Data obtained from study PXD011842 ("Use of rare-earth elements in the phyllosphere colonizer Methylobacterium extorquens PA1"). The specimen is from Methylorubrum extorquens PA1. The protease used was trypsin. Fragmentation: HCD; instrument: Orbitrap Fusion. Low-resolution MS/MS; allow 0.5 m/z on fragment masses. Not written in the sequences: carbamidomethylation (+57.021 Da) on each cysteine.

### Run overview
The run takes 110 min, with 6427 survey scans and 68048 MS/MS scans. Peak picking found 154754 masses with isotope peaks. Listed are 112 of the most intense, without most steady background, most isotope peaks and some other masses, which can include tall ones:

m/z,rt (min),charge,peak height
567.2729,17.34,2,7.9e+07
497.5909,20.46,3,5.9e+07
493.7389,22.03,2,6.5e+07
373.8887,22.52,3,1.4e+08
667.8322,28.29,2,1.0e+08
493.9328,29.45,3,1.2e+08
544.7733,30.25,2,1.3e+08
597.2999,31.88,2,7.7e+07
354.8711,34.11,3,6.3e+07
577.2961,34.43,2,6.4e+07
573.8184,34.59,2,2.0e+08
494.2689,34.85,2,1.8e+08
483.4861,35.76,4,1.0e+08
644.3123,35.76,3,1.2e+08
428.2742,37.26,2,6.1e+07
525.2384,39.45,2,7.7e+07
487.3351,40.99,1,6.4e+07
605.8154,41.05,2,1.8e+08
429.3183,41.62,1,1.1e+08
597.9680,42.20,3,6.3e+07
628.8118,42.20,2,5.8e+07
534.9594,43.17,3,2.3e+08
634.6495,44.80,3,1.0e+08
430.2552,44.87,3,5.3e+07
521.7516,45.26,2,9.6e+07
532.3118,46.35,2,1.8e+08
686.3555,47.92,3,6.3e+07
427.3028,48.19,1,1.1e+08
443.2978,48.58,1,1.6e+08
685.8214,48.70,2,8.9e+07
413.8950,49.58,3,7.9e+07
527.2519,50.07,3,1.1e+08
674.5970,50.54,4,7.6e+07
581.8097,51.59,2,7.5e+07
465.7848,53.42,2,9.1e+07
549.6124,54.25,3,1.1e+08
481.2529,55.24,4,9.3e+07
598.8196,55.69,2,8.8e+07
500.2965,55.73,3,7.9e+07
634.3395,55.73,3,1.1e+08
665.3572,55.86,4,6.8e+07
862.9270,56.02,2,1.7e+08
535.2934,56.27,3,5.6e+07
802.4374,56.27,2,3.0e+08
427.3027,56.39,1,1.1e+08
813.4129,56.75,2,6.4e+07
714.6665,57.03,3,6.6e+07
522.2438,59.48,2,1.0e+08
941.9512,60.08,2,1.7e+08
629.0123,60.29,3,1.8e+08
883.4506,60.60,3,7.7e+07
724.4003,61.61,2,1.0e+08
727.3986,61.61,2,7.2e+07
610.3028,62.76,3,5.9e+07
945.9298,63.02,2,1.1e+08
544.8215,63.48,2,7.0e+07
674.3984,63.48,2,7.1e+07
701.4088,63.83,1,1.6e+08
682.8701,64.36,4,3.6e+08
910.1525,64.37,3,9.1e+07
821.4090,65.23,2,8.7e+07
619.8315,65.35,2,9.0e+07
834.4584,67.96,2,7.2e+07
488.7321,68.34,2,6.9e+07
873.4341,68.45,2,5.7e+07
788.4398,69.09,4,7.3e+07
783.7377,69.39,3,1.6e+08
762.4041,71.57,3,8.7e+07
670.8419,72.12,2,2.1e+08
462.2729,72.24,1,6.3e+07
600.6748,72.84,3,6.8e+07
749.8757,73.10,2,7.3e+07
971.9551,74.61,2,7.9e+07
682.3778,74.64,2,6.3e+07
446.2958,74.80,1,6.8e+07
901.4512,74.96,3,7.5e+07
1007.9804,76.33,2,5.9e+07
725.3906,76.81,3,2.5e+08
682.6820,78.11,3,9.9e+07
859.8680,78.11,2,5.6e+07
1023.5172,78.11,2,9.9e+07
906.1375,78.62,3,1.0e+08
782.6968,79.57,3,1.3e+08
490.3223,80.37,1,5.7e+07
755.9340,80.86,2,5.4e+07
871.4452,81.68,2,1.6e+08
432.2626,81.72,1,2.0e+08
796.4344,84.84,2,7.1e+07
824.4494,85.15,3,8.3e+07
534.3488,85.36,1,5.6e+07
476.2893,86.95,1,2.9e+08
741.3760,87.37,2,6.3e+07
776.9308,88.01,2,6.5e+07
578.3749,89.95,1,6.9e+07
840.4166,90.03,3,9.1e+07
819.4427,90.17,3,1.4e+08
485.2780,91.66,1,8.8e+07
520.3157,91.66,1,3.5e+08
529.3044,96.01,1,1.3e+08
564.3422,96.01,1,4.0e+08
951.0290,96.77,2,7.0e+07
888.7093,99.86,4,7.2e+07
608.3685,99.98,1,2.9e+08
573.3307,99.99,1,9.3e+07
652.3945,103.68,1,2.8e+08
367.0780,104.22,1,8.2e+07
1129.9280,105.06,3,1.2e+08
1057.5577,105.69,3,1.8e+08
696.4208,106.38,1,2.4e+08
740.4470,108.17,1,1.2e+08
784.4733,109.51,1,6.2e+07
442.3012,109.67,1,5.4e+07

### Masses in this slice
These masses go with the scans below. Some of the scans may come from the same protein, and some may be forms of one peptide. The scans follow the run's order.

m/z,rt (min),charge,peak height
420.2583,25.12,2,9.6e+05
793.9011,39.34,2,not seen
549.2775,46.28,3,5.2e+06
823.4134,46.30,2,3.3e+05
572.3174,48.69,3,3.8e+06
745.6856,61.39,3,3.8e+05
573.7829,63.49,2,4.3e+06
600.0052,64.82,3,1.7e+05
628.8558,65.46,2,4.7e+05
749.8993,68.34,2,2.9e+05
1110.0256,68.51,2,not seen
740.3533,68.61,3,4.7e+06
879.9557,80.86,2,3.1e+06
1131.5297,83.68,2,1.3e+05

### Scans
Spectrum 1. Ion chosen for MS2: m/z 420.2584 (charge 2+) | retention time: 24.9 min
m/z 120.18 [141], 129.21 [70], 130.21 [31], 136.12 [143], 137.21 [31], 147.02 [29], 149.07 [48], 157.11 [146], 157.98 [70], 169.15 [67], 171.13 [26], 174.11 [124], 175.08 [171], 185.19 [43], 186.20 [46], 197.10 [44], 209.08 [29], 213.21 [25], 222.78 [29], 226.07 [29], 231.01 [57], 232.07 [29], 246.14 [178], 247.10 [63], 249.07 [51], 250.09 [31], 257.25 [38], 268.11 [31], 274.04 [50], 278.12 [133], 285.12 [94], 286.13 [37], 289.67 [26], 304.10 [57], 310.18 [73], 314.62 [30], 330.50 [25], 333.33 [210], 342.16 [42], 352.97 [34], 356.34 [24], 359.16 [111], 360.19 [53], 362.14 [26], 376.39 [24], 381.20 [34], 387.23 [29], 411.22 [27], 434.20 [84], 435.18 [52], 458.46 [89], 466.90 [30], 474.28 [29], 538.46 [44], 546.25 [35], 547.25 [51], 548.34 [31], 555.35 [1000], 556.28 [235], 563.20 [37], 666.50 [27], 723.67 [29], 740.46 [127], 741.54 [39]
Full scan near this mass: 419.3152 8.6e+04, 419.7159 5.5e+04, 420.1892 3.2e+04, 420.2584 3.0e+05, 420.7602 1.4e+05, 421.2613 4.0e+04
Sequence: VGQPVLAR
P(correct): 0.99
Protein: Hydroxyacylglutathione hydrolase (gloB, B7KNY3, Methylorubrum extorquens)
Marked peaks: y5 = 555.35 | y5 M+1 = 556.28 | y2 = 246.14 | y1 = 175.08 | b2 = 157.11 | y5++ = 278.12 | y7 = 740.46 | y3 = 359.16 | b3 = 285.12 | y4 = 458.46 | y7 M+1 = 741.54 | a3 = 257.25 | b3-NH3 = 268.11

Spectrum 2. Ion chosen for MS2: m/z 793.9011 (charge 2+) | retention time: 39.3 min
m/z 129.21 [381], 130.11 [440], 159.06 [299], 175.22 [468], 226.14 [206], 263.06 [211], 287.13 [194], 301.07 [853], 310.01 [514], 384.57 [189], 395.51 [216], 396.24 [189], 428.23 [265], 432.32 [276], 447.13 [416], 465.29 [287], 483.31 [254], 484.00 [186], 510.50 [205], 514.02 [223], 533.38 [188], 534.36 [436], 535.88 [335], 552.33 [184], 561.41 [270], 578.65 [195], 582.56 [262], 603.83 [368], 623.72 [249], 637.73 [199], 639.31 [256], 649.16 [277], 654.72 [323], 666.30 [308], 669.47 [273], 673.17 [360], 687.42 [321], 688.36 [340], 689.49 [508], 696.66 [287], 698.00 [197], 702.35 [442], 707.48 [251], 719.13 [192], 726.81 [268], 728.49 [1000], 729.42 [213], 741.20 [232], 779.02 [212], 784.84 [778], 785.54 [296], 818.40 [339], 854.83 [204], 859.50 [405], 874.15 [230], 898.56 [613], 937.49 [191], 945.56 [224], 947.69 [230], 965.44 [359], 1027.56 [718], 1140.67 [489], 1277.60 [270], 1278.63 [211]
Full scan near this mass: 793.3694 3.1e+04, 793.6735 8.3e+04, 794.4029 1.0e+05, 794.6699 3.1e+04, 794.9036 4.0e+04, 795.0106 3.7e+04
Sequence: HGDHIEGIPEVVER
P(correct): 0.99
Protein: Hydroxyacylglutathione hydrolase (gloB, B7KNY3, Methylorubrum extorquens)
Marked peaks: y6 = 728.49 | parent-H2O++ = 784.84 | y9 = 1027.56 | y8 = 898.56 | b6 = 689.49 | y10 = 1140.67 | y1 = 175.22 | b4 = 447.13 | b8 = 859.50 | y11 = 1277.60 | y11++ = 639.31 | y6 M+1 = 729.42 | y11 M+1 = 1278.63 | y2-NH3 = 287.13

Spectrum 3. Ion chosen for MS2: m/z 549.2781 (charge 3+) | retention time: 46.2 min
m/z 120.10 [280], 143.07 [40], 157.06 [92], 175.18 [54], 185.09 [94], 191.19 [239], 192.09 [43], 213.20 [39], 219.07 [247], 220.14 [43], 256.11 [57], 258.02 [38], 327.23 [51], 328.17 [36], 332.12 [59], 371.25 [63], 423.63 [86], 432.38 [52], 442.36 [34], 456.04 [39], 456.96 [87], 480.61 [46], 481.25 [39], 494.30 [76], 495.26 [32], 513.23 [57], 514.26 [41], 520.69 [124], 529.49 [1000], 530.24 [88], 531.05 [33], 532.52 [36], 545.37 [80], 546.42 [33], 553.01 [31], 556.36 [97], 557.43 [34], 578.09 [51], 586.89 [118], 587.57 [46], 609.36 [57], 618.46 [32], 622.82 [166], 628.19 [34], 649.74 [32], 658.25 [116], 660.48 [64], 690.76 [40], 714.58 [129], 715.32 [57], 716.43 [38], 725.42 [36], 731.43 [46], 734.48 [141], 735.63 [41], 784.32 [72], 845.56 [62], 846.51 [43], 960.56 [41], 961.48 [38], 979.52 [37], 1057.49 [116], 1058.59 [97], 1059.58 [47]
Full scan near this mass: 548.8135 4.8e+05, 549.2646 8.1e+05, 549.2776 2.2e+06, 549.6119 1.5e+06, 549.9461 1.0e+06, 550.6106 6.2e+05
Sequence: FALAADPDNADLKER
P(correct): 0.99
Protein: Hydroxyacylglutathione hydrolase (gloB, B7KNY3, Methylorubrum extorquens)
Marked peaks: y9++ = 529.49 | F immonium = 120.10 | b2 = 219.07 | a2 = 191.19 | y13++ = 714.58 | y9-H2O++ or y9-NH3++ = 520.69 | y10++ = 586.89 | y12++ = 658.25 | y9 = 1057.49 | y9 M+1 = 1058.59 | y1-H2O = 157.06 | y7++ = 423.63 | y4 = 545.37 | y5 = 660.48 | y7 = 845.56 | b3 = 332.12 | y1 = 175.18 | y3 = 432.38 | y6 = 731.43 | y7 M+1 = 846.51 | y8 = 960.56 | y4 M+1 = 546.42

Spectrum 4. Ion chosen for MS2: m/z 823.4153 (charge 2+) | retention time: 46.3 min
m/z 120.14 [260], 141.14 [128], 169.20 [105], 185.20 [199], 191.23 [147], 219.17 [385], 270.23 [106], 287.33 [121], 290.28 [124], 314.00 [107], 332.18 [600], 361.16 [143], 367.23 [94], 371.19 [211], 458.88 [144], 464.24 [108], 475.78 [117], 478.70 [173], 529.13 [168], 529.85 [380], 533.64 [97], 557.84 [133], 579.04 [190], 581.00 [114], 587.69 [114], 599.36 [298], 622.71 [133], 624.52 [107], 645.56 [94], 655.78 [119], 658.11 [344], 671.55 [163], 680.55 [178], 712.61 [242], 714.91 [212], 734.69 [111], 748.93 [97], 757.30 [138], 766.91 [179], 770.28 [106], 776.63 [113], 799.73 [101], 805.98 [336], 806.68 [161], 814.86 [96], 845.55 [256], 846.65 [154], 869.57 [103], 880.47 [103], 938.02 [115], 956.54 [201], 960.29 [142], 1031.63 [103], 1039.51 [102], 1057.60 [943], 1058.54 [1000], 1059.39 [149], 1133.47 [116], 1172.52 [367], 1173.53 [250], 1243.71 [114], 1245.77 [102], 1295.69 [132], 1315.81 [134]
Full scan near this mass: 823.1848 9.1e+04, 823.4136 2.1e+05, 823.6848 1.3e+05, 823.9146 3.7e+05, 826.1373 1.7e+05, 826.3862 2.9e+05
Same neutral mass as scan 3, at another charge and at about the same time. The peaks in common include that scan's b2, b3, y7, y8, y9 and y12++.
Sequence: FALAADPDNADLKER
P(correct): 0.99
Protein: Hydroxyacylglutathione hydrolase (gloB, B7KNY3, Methylorubrum extorquens)
Marked peaks: y9 = 1057.60 | b3 = 332.18 | b2 = 219.17 | y10 = 1172.52 | y12++ = 658.11 | y7 = 845.55 | y10 M+1 = 1173.53 | y7 M+1 = 846.65 | a2 = 191.23 | y8 = 960.29 | y11 = 1243.71 | y9-H2O = 1039.51

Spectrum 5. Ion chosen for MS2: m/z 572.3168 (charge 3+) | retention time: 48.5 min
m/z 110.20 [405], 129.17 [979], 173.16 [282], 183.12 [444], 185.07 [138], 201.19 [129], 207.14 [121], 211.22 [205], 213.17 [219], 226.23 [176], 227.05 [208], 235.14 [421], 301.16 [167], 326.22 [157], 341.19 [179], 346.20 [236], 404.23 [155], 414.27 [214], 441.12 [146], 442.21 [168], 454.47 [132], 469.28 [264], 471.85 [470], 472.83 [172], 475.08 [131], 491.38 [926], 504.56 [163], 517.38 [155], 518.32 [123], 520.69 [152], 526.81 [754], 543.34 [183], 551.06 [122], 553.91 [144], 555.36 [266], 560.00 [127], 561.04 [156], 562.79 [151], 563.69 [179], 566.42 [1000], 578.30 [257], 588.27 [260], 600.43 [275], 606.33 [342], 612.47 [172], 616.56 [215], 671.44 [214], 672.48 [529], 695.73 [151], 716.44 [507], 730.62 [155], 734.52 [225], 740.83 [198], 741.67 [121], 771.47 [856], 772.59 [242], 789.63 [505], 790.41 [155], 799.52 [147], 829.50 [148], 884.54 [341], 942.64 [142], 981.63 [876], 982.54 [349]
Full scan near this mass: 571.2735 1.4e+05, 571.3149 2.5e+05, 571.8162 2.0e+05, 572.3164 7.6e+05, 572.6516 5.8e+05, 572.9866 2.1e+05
Sequence: HPEELKPLVEELGPK
P(correct): 0.99
Protein: NADP oxidoreductase (BK022_13760, A0A1S1P4N8, Methylorubrum extorquens)
Marked peaks: parent-H2O+++ = 566.42 | y1-H2O = 129.17 | y9++ = 491.38 | y9 = 981.63 | y7 = 771.47 | y14+++ = 526.81 | y6 = 672.48 | b6-H2O = 716.44 | y14++ = 789.63 | b2 = 235.14 | H immonium = 110.20 | y9 M+1 = 982.54 | b5 = 606.33 | y8 = 884.54 | y10++ = 555.36 | b5-H2O = 588.27 | y7 M+1 = 772.59 | b3-H2O = 346.20 | b6 = 734.52 | y4 = 414.27 | y5 = 543.34 | y2-H2O = 226.23 | y3 = 301.16 | a2 = 207.14

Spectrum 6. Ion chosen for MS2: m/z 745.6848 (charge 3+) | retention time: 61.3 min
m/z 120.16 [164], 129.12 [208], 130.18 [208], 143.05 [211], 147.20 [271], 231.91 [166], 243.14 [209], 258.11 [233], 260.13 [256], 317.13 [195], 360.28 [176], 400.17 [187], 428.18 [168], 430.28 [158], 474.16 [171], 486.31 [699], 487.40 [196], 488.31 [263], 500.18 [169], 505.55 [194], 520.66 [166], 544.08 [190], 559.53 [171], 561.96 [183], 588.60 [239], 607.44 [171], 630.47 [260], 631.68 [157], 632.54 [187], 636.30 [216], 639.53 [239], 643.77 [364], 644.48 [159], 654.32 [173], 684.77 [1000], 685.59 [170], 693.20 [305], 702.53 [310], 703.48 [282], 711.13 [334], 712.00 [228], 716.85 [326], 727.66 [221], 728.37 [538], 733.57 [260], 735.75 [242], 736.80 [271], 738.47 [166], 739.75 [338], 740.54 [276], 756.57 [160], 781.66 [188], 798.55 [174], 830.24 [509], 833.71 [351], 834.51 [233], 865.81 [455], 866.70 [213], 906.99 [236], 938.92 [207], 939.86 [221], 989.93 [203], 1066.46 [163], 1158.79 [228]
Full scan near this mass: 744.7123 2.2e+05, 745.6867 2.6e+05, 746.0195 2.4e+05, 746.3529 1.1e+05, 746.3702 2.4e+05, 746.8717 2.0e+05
Sequence: AADTFAM[Oxidation]GSPGFGHDLSAPELK
P(correct): 0.99
Protein: NADP oxidoreductase (BK022_13760, A0A1S1P4N8, Methylorubrum extorquens)
Marked peaks: y13++ = 684.77 | y4 = 486.31 | y16++ = 830.24 | y17++ = 865.81 | y1 = 147.20 | b5-H2O = 488.31 | y2 = 260.13 | b3 = 258.11 | y12++ = 636.30 | b2 = 143.05 | y2-NH3 = 243.14 | y1-H2O = 129.12 | y18++ = 938.92 | y19++ = 989.93 | y4 M+1 = 487.40 | y9++ = 505.55 | y11++ = 607.44 | F immonium = 120.16 | y10 = 1066.46 | y15++ = 756.57 | y6 = 644.48

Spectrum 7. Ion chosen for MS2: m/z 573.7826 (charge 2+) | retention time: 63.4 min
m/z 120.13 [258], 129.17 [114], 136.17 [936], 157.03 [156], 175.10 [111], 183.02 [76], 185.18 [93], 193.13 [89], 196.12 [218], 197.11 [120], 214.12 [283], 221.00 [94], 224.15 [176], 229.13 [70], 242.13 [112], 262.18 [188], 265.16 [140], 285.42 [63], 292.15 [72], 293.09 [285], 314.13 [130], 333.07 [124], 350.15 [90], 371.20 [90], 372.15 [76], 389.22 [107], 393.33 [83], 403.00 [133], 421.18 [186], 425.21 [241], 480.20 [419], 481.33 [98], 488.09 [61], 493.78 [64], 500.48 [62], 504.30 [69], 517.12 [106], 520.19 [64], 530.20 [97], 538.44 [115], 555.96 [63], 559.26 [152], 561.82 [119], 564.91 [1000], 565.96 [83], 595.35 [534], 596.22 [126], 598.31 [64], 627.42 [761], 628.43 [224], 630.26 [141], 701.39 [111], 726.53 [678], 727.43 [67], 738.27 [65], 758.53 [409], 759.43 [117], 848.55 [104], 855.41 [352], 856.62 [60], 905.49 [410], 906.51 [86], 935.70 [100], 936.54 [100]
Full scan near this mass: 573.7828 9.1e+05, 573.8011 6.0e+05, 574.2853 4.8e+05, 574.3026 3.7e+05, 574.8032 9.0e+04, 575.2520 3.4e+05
Sequence: AGYEVFFASR
P(correct): 0.99
Protein: NADP oxidoreductase (BK022_13760, A0A1S1P4N8, Methylorubrum extorquens)
Marked peaks: parent-H2O++ = 564.91 | Y immonium = 136.17 | y5 = 627.42 | y6 = 726.53 | y4 = 480.20 | y7 = 855.41 | F immonium = 120.13 | y5 M+1 = 628.43 | y2 = 262.18 | b4 = 421.18 | y1-H2O = 157.03 | y3 = 333.07 | y9++ = 538.44 | b2 = 129.17 | y1 = 175.10 | y4 M+1 = 481.33 | a4 = 393.33 | b3 = 292.15 | y6 M+1 = 727.43 | b5 = 520.19

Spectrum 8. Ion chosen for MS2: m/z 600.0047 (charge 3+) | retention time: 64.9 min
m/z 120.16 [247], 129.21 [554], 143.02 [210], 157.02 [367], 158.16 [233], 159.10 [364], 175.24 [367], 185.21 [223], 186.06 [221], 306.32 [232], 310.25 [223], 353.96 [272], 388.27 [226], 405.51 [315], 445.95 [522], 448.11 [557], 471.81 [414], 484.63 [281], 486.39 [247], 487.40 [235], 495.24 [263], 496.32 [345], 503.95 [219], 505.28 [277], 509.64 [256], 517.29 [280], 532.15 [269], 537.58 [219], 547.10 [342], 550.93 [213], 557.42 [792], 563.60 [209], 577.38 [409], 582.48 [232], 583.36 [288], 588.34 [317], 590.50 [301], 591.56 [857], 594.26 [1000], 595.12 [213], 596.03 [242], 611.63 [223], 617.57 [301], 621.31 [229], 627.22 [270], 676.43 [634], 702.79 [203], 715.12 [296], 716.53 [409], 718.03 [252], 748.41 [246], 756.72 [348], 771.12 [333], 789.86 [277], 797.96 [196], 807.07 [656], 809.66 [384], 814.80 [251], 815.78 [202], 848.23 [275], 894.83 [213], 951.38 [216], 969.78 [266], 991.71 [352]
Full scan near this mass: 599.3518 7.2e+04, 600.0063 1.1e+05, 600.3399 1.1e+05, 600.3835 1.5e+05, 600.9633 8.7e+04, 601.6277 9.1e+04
Sequence: NATVRVPAVTLVELCR
P(correct): 0.99
Protein: Putative methyltransferase (TK0001_6085, A0A2N9AZ92, Methylorubrum extorquens)
Marked peaks: parent-H2O+++ = 594.26 | y14++ = 807.07 | y5 = 676.43 | y7++ or b9-H2O++ = 445.95 | y12+++ = 471.81 | y4 = 577.38 | b8 = 809.66 | y1 = 175.24 | y13++ = 756.72 | b8++ = 405.51 | b10++ = 505.28 | y8++ = 495.24 | y8-H2O++ = 486.39 | b12++ = 611.63

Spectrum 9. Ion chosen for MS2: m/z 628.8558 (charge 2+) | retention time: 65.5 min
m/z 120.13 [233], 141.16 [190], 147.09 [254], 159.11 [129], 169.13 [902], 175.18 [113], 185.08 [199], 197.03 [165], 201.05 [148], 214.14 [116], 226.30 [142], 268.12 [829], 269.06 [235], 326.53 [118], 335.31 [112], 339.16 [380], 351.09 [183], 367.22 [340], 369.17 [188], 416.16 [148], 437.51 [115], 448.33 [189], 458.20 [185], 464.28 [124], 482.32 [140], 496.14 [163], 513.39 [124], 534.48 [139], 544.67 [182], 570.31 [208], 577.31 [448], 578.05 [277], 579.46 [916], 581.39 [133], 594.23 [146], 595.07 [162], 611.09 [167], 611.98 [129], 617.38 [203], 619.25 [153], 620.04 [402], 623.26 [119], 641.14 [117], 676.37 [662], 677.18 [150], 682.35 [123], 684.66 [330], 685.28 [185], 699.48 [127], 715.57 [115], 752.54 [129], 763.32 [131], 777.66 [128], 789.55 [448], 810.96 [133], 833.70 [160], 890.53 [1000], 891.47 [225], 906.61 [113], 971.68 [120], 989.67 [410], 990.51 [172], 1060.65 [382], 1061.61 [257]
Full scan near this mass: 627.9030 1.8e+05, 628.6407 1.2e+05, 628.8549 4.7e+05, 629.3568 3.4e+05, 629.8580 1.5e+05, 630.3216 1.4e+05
Against scan 8, the neutral mass is about 541.30 Da lighter. The peaks in common include scan 8's y1, y4 and y5. Moved by the same mass: that scan's b8 to 268.12 (b3 here).
Sequence: VPAVTLVELCR
P(correct): 0.99
Protein: Putative methyltransferase (TK0001_6085, A0A2N9AZ92, Methylorubrum extorquens)
Marked peaks: y7 = 890.53 | y10++ = 579.46 | a2 = 169.13 | b3 = 268.12 | y5 = 676.37 | y4 = 577.31 | y6 = 789.55 | y8 = 989.67 | parent-H2O++ = 620.04 | y9 = 1060.65 | b4 = 367.22 | y9 M+1 = 1061.61 | y7 M+1 = 891.47 | y3 = 448.33 | y8 M+1 = 990.51 | b2 = 197.03 | y5 M+1 = 677.18 | b6 = 581.39 | y1 = 175.18 | y2 = 335.31

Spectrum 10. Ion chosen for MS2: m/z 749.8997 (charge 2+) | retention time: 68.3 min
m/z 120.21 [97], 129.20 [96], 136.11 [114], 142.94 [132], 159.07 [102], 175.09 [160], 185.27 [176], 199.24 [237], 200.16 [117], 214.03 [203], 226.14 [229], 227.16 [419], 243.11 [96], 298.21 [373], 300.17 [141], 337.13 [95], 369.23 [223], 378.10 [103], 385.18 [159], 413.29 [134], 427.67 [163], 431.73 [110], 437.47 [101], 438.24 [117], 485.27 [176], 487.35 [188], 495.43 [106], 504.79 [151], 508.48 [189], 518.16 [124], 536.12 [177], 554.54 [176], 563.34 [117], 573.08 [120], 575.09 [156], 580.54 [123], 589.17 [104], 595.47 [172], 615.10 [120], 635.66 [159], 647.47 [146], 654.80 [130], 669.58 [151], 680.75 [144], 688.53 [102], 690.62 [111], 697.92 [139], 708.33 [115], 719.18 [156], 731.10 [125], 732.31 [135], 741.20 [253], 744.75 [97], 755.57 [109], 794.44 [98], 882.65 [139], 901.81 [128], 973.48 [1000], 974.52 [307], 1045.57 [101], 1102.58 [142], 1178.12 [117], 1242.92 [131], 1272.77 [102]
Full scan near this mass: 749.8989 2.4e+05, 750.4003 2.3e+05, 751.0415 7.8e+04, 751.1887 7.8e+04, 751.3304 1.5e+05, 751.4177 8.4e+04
Sequence: ILAVEPQPDVFDR
P(correct): 0.95
Protein: Putative methyltransferase (TK0001_6085, A0A2N9AZ92, Methylorubrum extorquens)
Marked peaks: y8 = 973.48 | b2 = 227.16 | b3 = 298.21 | y8 M+1 = 974.52 | a2 = 199.24 | a4 = 369.23 | y8++ = 487.35 | y4 = 536.12 | y1 = 175.09 | y9 = 1102.58 | b10-NH3 = 1045.57 | F immonium = 120.21

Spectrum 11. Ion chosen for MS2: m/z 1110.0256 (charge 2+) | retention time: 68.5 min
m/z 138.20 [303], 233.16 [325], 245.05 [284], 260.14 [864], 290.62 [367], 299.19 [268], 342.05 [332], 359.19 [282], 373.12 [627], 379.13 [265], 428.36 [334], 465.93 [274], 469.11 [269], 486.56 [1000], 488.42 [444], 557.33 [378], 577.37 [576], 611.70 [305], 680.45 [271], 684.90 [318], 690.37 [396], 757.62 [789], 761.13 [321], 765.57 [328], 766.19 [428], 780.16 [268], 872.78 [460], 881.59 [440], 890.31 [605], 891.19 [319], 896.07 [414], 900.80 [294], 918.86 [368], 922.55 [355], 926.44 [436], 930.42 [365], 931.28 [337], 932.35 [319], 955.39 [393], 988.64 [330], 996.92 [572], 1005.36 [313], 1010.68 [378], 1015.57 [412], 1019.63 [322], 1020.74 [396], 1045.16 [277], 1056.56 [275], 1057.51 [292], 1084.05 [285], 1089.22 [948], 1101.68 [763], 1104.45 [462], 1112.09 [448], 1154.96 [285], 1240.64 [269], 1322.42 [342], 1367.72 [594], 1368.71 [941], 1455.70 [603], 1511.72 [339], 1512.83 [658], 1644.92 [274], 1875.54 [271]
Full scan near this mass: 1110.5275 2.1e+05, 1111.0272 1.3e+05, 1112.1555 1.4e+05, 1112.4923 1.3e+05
Sequence: AADTFAMGSPGFGHDLSAPELK
P(correct): 0.90
Protein: NADP oxidoreductase (BK022_13760, A0A1S1P4N8, Methylorubrum extorquens)
Marked peaks: y4 = 486.56 | y2 = 260.14 | y7 = 757.62 | y13 = 1367.72 | b6 = 577.37 | y8 = 872.78 | b5-H2O = 488.42 | b7-H2O = 690.37 | y5 = 557.33 | y15 = 1511.72 | b8 = 765.57 | b4 = 359.19 | b17-H2O = 1644.92 | a7 = 680.45

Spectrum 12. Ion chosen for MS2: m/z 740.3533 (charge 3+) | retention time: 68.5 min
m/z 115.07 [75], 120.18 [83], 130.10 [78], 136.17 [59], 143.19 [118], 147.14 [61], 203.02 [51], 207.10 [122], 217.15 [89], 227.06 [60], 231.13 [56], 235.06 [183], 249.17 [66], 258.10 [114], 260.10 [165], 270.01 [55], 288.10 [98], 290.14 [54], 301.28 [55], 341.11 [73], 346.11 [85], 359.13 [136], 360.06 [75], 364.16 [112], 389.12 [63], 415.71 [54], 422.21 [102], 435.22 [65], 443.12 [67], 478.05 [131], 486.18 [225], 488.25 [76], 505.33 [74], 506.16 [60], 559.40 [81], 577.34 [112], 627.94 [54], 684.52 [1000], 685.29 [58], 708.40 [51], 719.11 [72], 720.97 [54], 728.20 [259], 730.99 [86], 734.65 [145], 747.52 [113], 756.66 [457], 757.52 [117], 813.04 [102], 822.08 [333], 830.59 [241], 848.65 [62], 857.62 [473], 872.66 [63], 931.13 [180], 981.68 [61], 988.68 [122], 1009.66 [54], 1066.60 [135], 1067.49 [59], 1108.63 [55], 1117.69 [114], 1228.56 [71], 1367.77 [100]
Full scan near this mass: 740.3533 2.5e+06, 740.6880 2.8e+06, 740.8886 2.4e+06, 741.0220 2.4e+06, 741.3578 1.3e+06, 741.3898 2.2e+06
Same neutral mass as scan 11, at another charge and at about the same time. Recurring here: that scan's b4, y2, y4, y8 and y13.
Sequence: AADTFAMGSPGFGHDLSAPELK
P(correct): 0.99
Protein: NADP oxidoreductase (BK022_13760, A0A1S1P4N8, Methylorubrum extorquens)
Marked peaks: y13++ = 684.52 | y17++ = 857.62 | y15++ = 756.66 | y16++ = 822.08 | y14++ = 728.20 | y4 = 486.18 | y18++ = 931.13 | y2 = 260.10 | parent-H2O+++ = 734.65 | b4 = 359.13 | y10 = 1066.60 | b2 = 143.19 | b3 = 258.10 | y15-H2O++ or b8-H2O = 747.52 | b6 or b12++ = 577.34 | y16-H2O++ = 813.04 | y13 = 1367.77 | F immonium = 120.18 | b6-H2O = 559.40 | y1-NH3 = 130.10 | b5-H2O = 488.25 | a2 = 115.07 | y9++ = 505.33 | b4-H2O = 341.11 | y8 = 872.66 | y3 = 389.12 | y19++ = 981.68 | y1 = 147.14 | y10 M+1 = 1067.49 | y9 = 1009.66 | b7 = 708.40

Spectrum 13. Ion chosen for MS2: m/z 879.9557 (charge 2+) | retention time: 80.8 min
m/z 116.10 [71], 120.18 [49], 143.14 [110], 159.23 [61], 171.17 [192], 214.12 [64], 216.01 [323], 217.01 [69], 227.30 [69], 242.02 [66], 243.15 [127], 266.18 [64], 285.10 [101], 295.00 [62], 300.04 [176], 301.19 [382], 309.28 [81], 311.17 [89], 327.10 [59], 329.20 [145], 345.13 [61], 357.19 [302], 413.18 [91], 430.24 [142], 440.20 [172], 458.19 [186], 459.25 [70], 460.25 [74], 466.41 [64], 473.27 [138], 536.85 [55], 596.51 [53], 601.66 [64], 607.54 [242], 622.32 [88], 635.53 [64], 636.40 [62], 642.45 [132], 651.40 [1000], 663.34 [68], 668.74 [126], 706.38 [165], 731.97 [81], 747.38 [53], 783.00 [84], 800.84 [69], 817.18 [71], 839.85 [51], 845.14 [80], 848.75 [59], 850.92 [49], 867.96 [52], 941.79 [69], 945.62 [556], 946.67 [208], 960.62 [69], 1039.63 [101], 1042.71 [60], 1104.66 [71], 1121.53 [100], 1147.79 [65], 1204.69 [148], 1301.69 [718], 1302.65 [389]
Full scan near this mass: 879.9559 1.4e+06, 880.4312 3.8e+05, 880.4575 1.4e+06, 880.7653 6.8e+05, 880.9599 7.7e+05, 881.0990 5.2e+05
Sequence: SAGLEPGSDPAAVFTALR
P(correct): 0.99
Protein: Hydroxyacylglutathione hydrolase (gloB, B7KNY3, Methylorubrum extorquens)
Marked peaks: y13++ = 651.40 | y13 = 1301.69 | y9 = 945.62 | y13 M+1 = 1302.65 | a4 = 301.19 | b3 = 216.01 | y5 = 607.54 | y9 M+1 = 946.67 | b5 = 458.19 | b5-H2O = 440.20 | y6 = 706.38 | y12 = 1204.69 | b4 = 329.20 | a5 = 430.24 | y9++ = 473.27 | y13-H2O++ = 642.45 | b4-H2O = 311.17 | y4 = 460.25 | b5 M+1 = 459.25 | y16++ = 800.84 | y11 = 1147.79 | b2 = 159.23 | y10-H2O = 1042.71 | y8 = 848.75 | F immonium = 120.18

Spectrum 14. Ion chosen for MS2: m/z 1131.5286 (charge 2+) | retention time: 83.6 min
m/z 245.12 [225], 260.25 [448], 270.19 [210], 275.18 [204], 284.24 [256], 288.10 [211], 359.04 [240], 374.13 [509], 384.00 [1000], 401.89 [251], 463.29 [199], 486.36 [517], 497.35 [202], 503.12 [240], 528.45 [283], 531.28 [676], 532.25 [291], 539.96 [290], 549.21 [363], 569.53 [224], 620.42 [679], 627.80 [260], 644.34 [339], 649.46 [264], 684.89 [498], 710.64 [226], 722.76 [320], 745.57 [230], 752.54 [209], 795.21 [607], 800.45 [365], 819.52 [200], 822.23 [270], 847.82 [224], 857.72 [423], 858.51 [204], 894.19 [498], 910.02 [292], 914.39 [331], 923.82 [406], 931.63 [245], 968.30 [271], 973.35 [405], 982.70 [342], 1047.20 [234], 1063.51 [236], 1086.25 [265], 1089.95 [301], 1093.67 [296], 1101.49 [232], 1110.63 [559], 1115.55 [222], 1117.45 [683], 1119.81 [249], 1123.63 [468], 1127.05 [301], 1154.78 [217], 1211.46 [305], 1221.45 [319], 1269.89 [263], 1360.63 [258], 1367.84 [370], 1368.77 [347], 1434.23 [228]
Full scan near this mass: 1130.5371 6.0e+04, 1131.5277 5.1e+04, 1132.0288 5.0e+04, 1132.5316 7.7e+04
Sequence: [Carbamyl]-AADTFAMGSPGFGHDLSAPELK
P(correct): 0.40
Alternatives: something unlisted (prob. 0.60)
Protein: NADP oxidoreductase (BK022_13760, A0A1S1P4N8, Methylorubrum extorquens), if the peptide is right
Marked peaks: b6 = 620.42 | b5-H2O = 531.28 | y4 = 486.36 | y2 = 260.25 | y17++ = 857.72 | y13 = 1367.84 | b5 = 549.21 | y13 M+1 = 1368.77 | y6 = 644.34 | b5-H2O M+1 = 532.25 | y16++ = 822.23

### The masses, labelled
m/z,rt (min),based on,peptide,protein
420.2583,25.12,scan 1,VGQPVLAR,gloB
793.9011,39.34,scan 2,HGDHIEGIPEVVER,gloB
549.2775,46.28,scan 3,FALAADPDNADLKER,gloB
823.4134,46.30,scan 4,FALAADPDNADLKER,gloB
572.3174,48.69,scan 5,HPEELKPLVEELGPK,NADP oxidoreductase (A0A1S1P4N8)
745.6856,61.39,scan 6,AADTFAM[Oxidation]GSPGFGHDLSAPELK,NADP oxidoreductase (A0A1S1P4N8)
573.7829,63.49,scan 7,AGYEVFFASR,NADP oxidoreductase (A0A1S1P4N8)
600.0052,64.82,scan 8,NATVRVPAVTLVELCR,Putative methyltransferase (A0A2N9AZ92)
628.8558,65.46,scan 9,VPAVTLVELCR,Putative methyltransferase (A0A2N9AZ92)
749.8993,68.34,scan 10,ILAVEPQPDVFDR,Putative methyltransferase (A0A2N9AZ92)
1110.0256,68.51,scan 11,AADTFAMGSPGFGHDLSAPELK,NADP oxidoreductase (A0A1S1P4N8)
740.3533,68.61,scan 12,AADTFAMGSPGFGHDLSAPELK,NADP oxidoreductase (A0A1S1P4N8)
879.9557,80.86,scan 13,SAGLEPGSDPAAVFTALR,gloB
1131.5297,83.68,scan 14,[Carbamyl]-AADTFAMGSPGFGHDLSAPELK (only a guess),"NADP oxidoreductase (A0A1S1P4N8), if the peptide is right"

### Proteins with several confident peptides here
- Scans 1, 2, 3, 4 and 13: 4 peptides of Hydroxyacylglutathione hydrolase (gloB, B7KNY3, Methylorubrum extorquens). These scans cover residues 61-74, 183-197 and 228-253 of its 259 residues.
- Scans 5, 6, 7, 11 and 12: 3 peptides of NADP oxidoreductase (BK022_13760, A0A1S1P4N8, Methylorubrum extorquens). These scans cover residues 59-83 and 217-238 of its 245 residues. Scan 14 may belong here too.
- Scans 8, 9 and 10: 3 peptides of Putative methyltransferase (TK0001_6085, A0A2N9AZ92, Methylorubrum extorquens). These scans cover residues 169-181 and 230-245 of its 326 residues.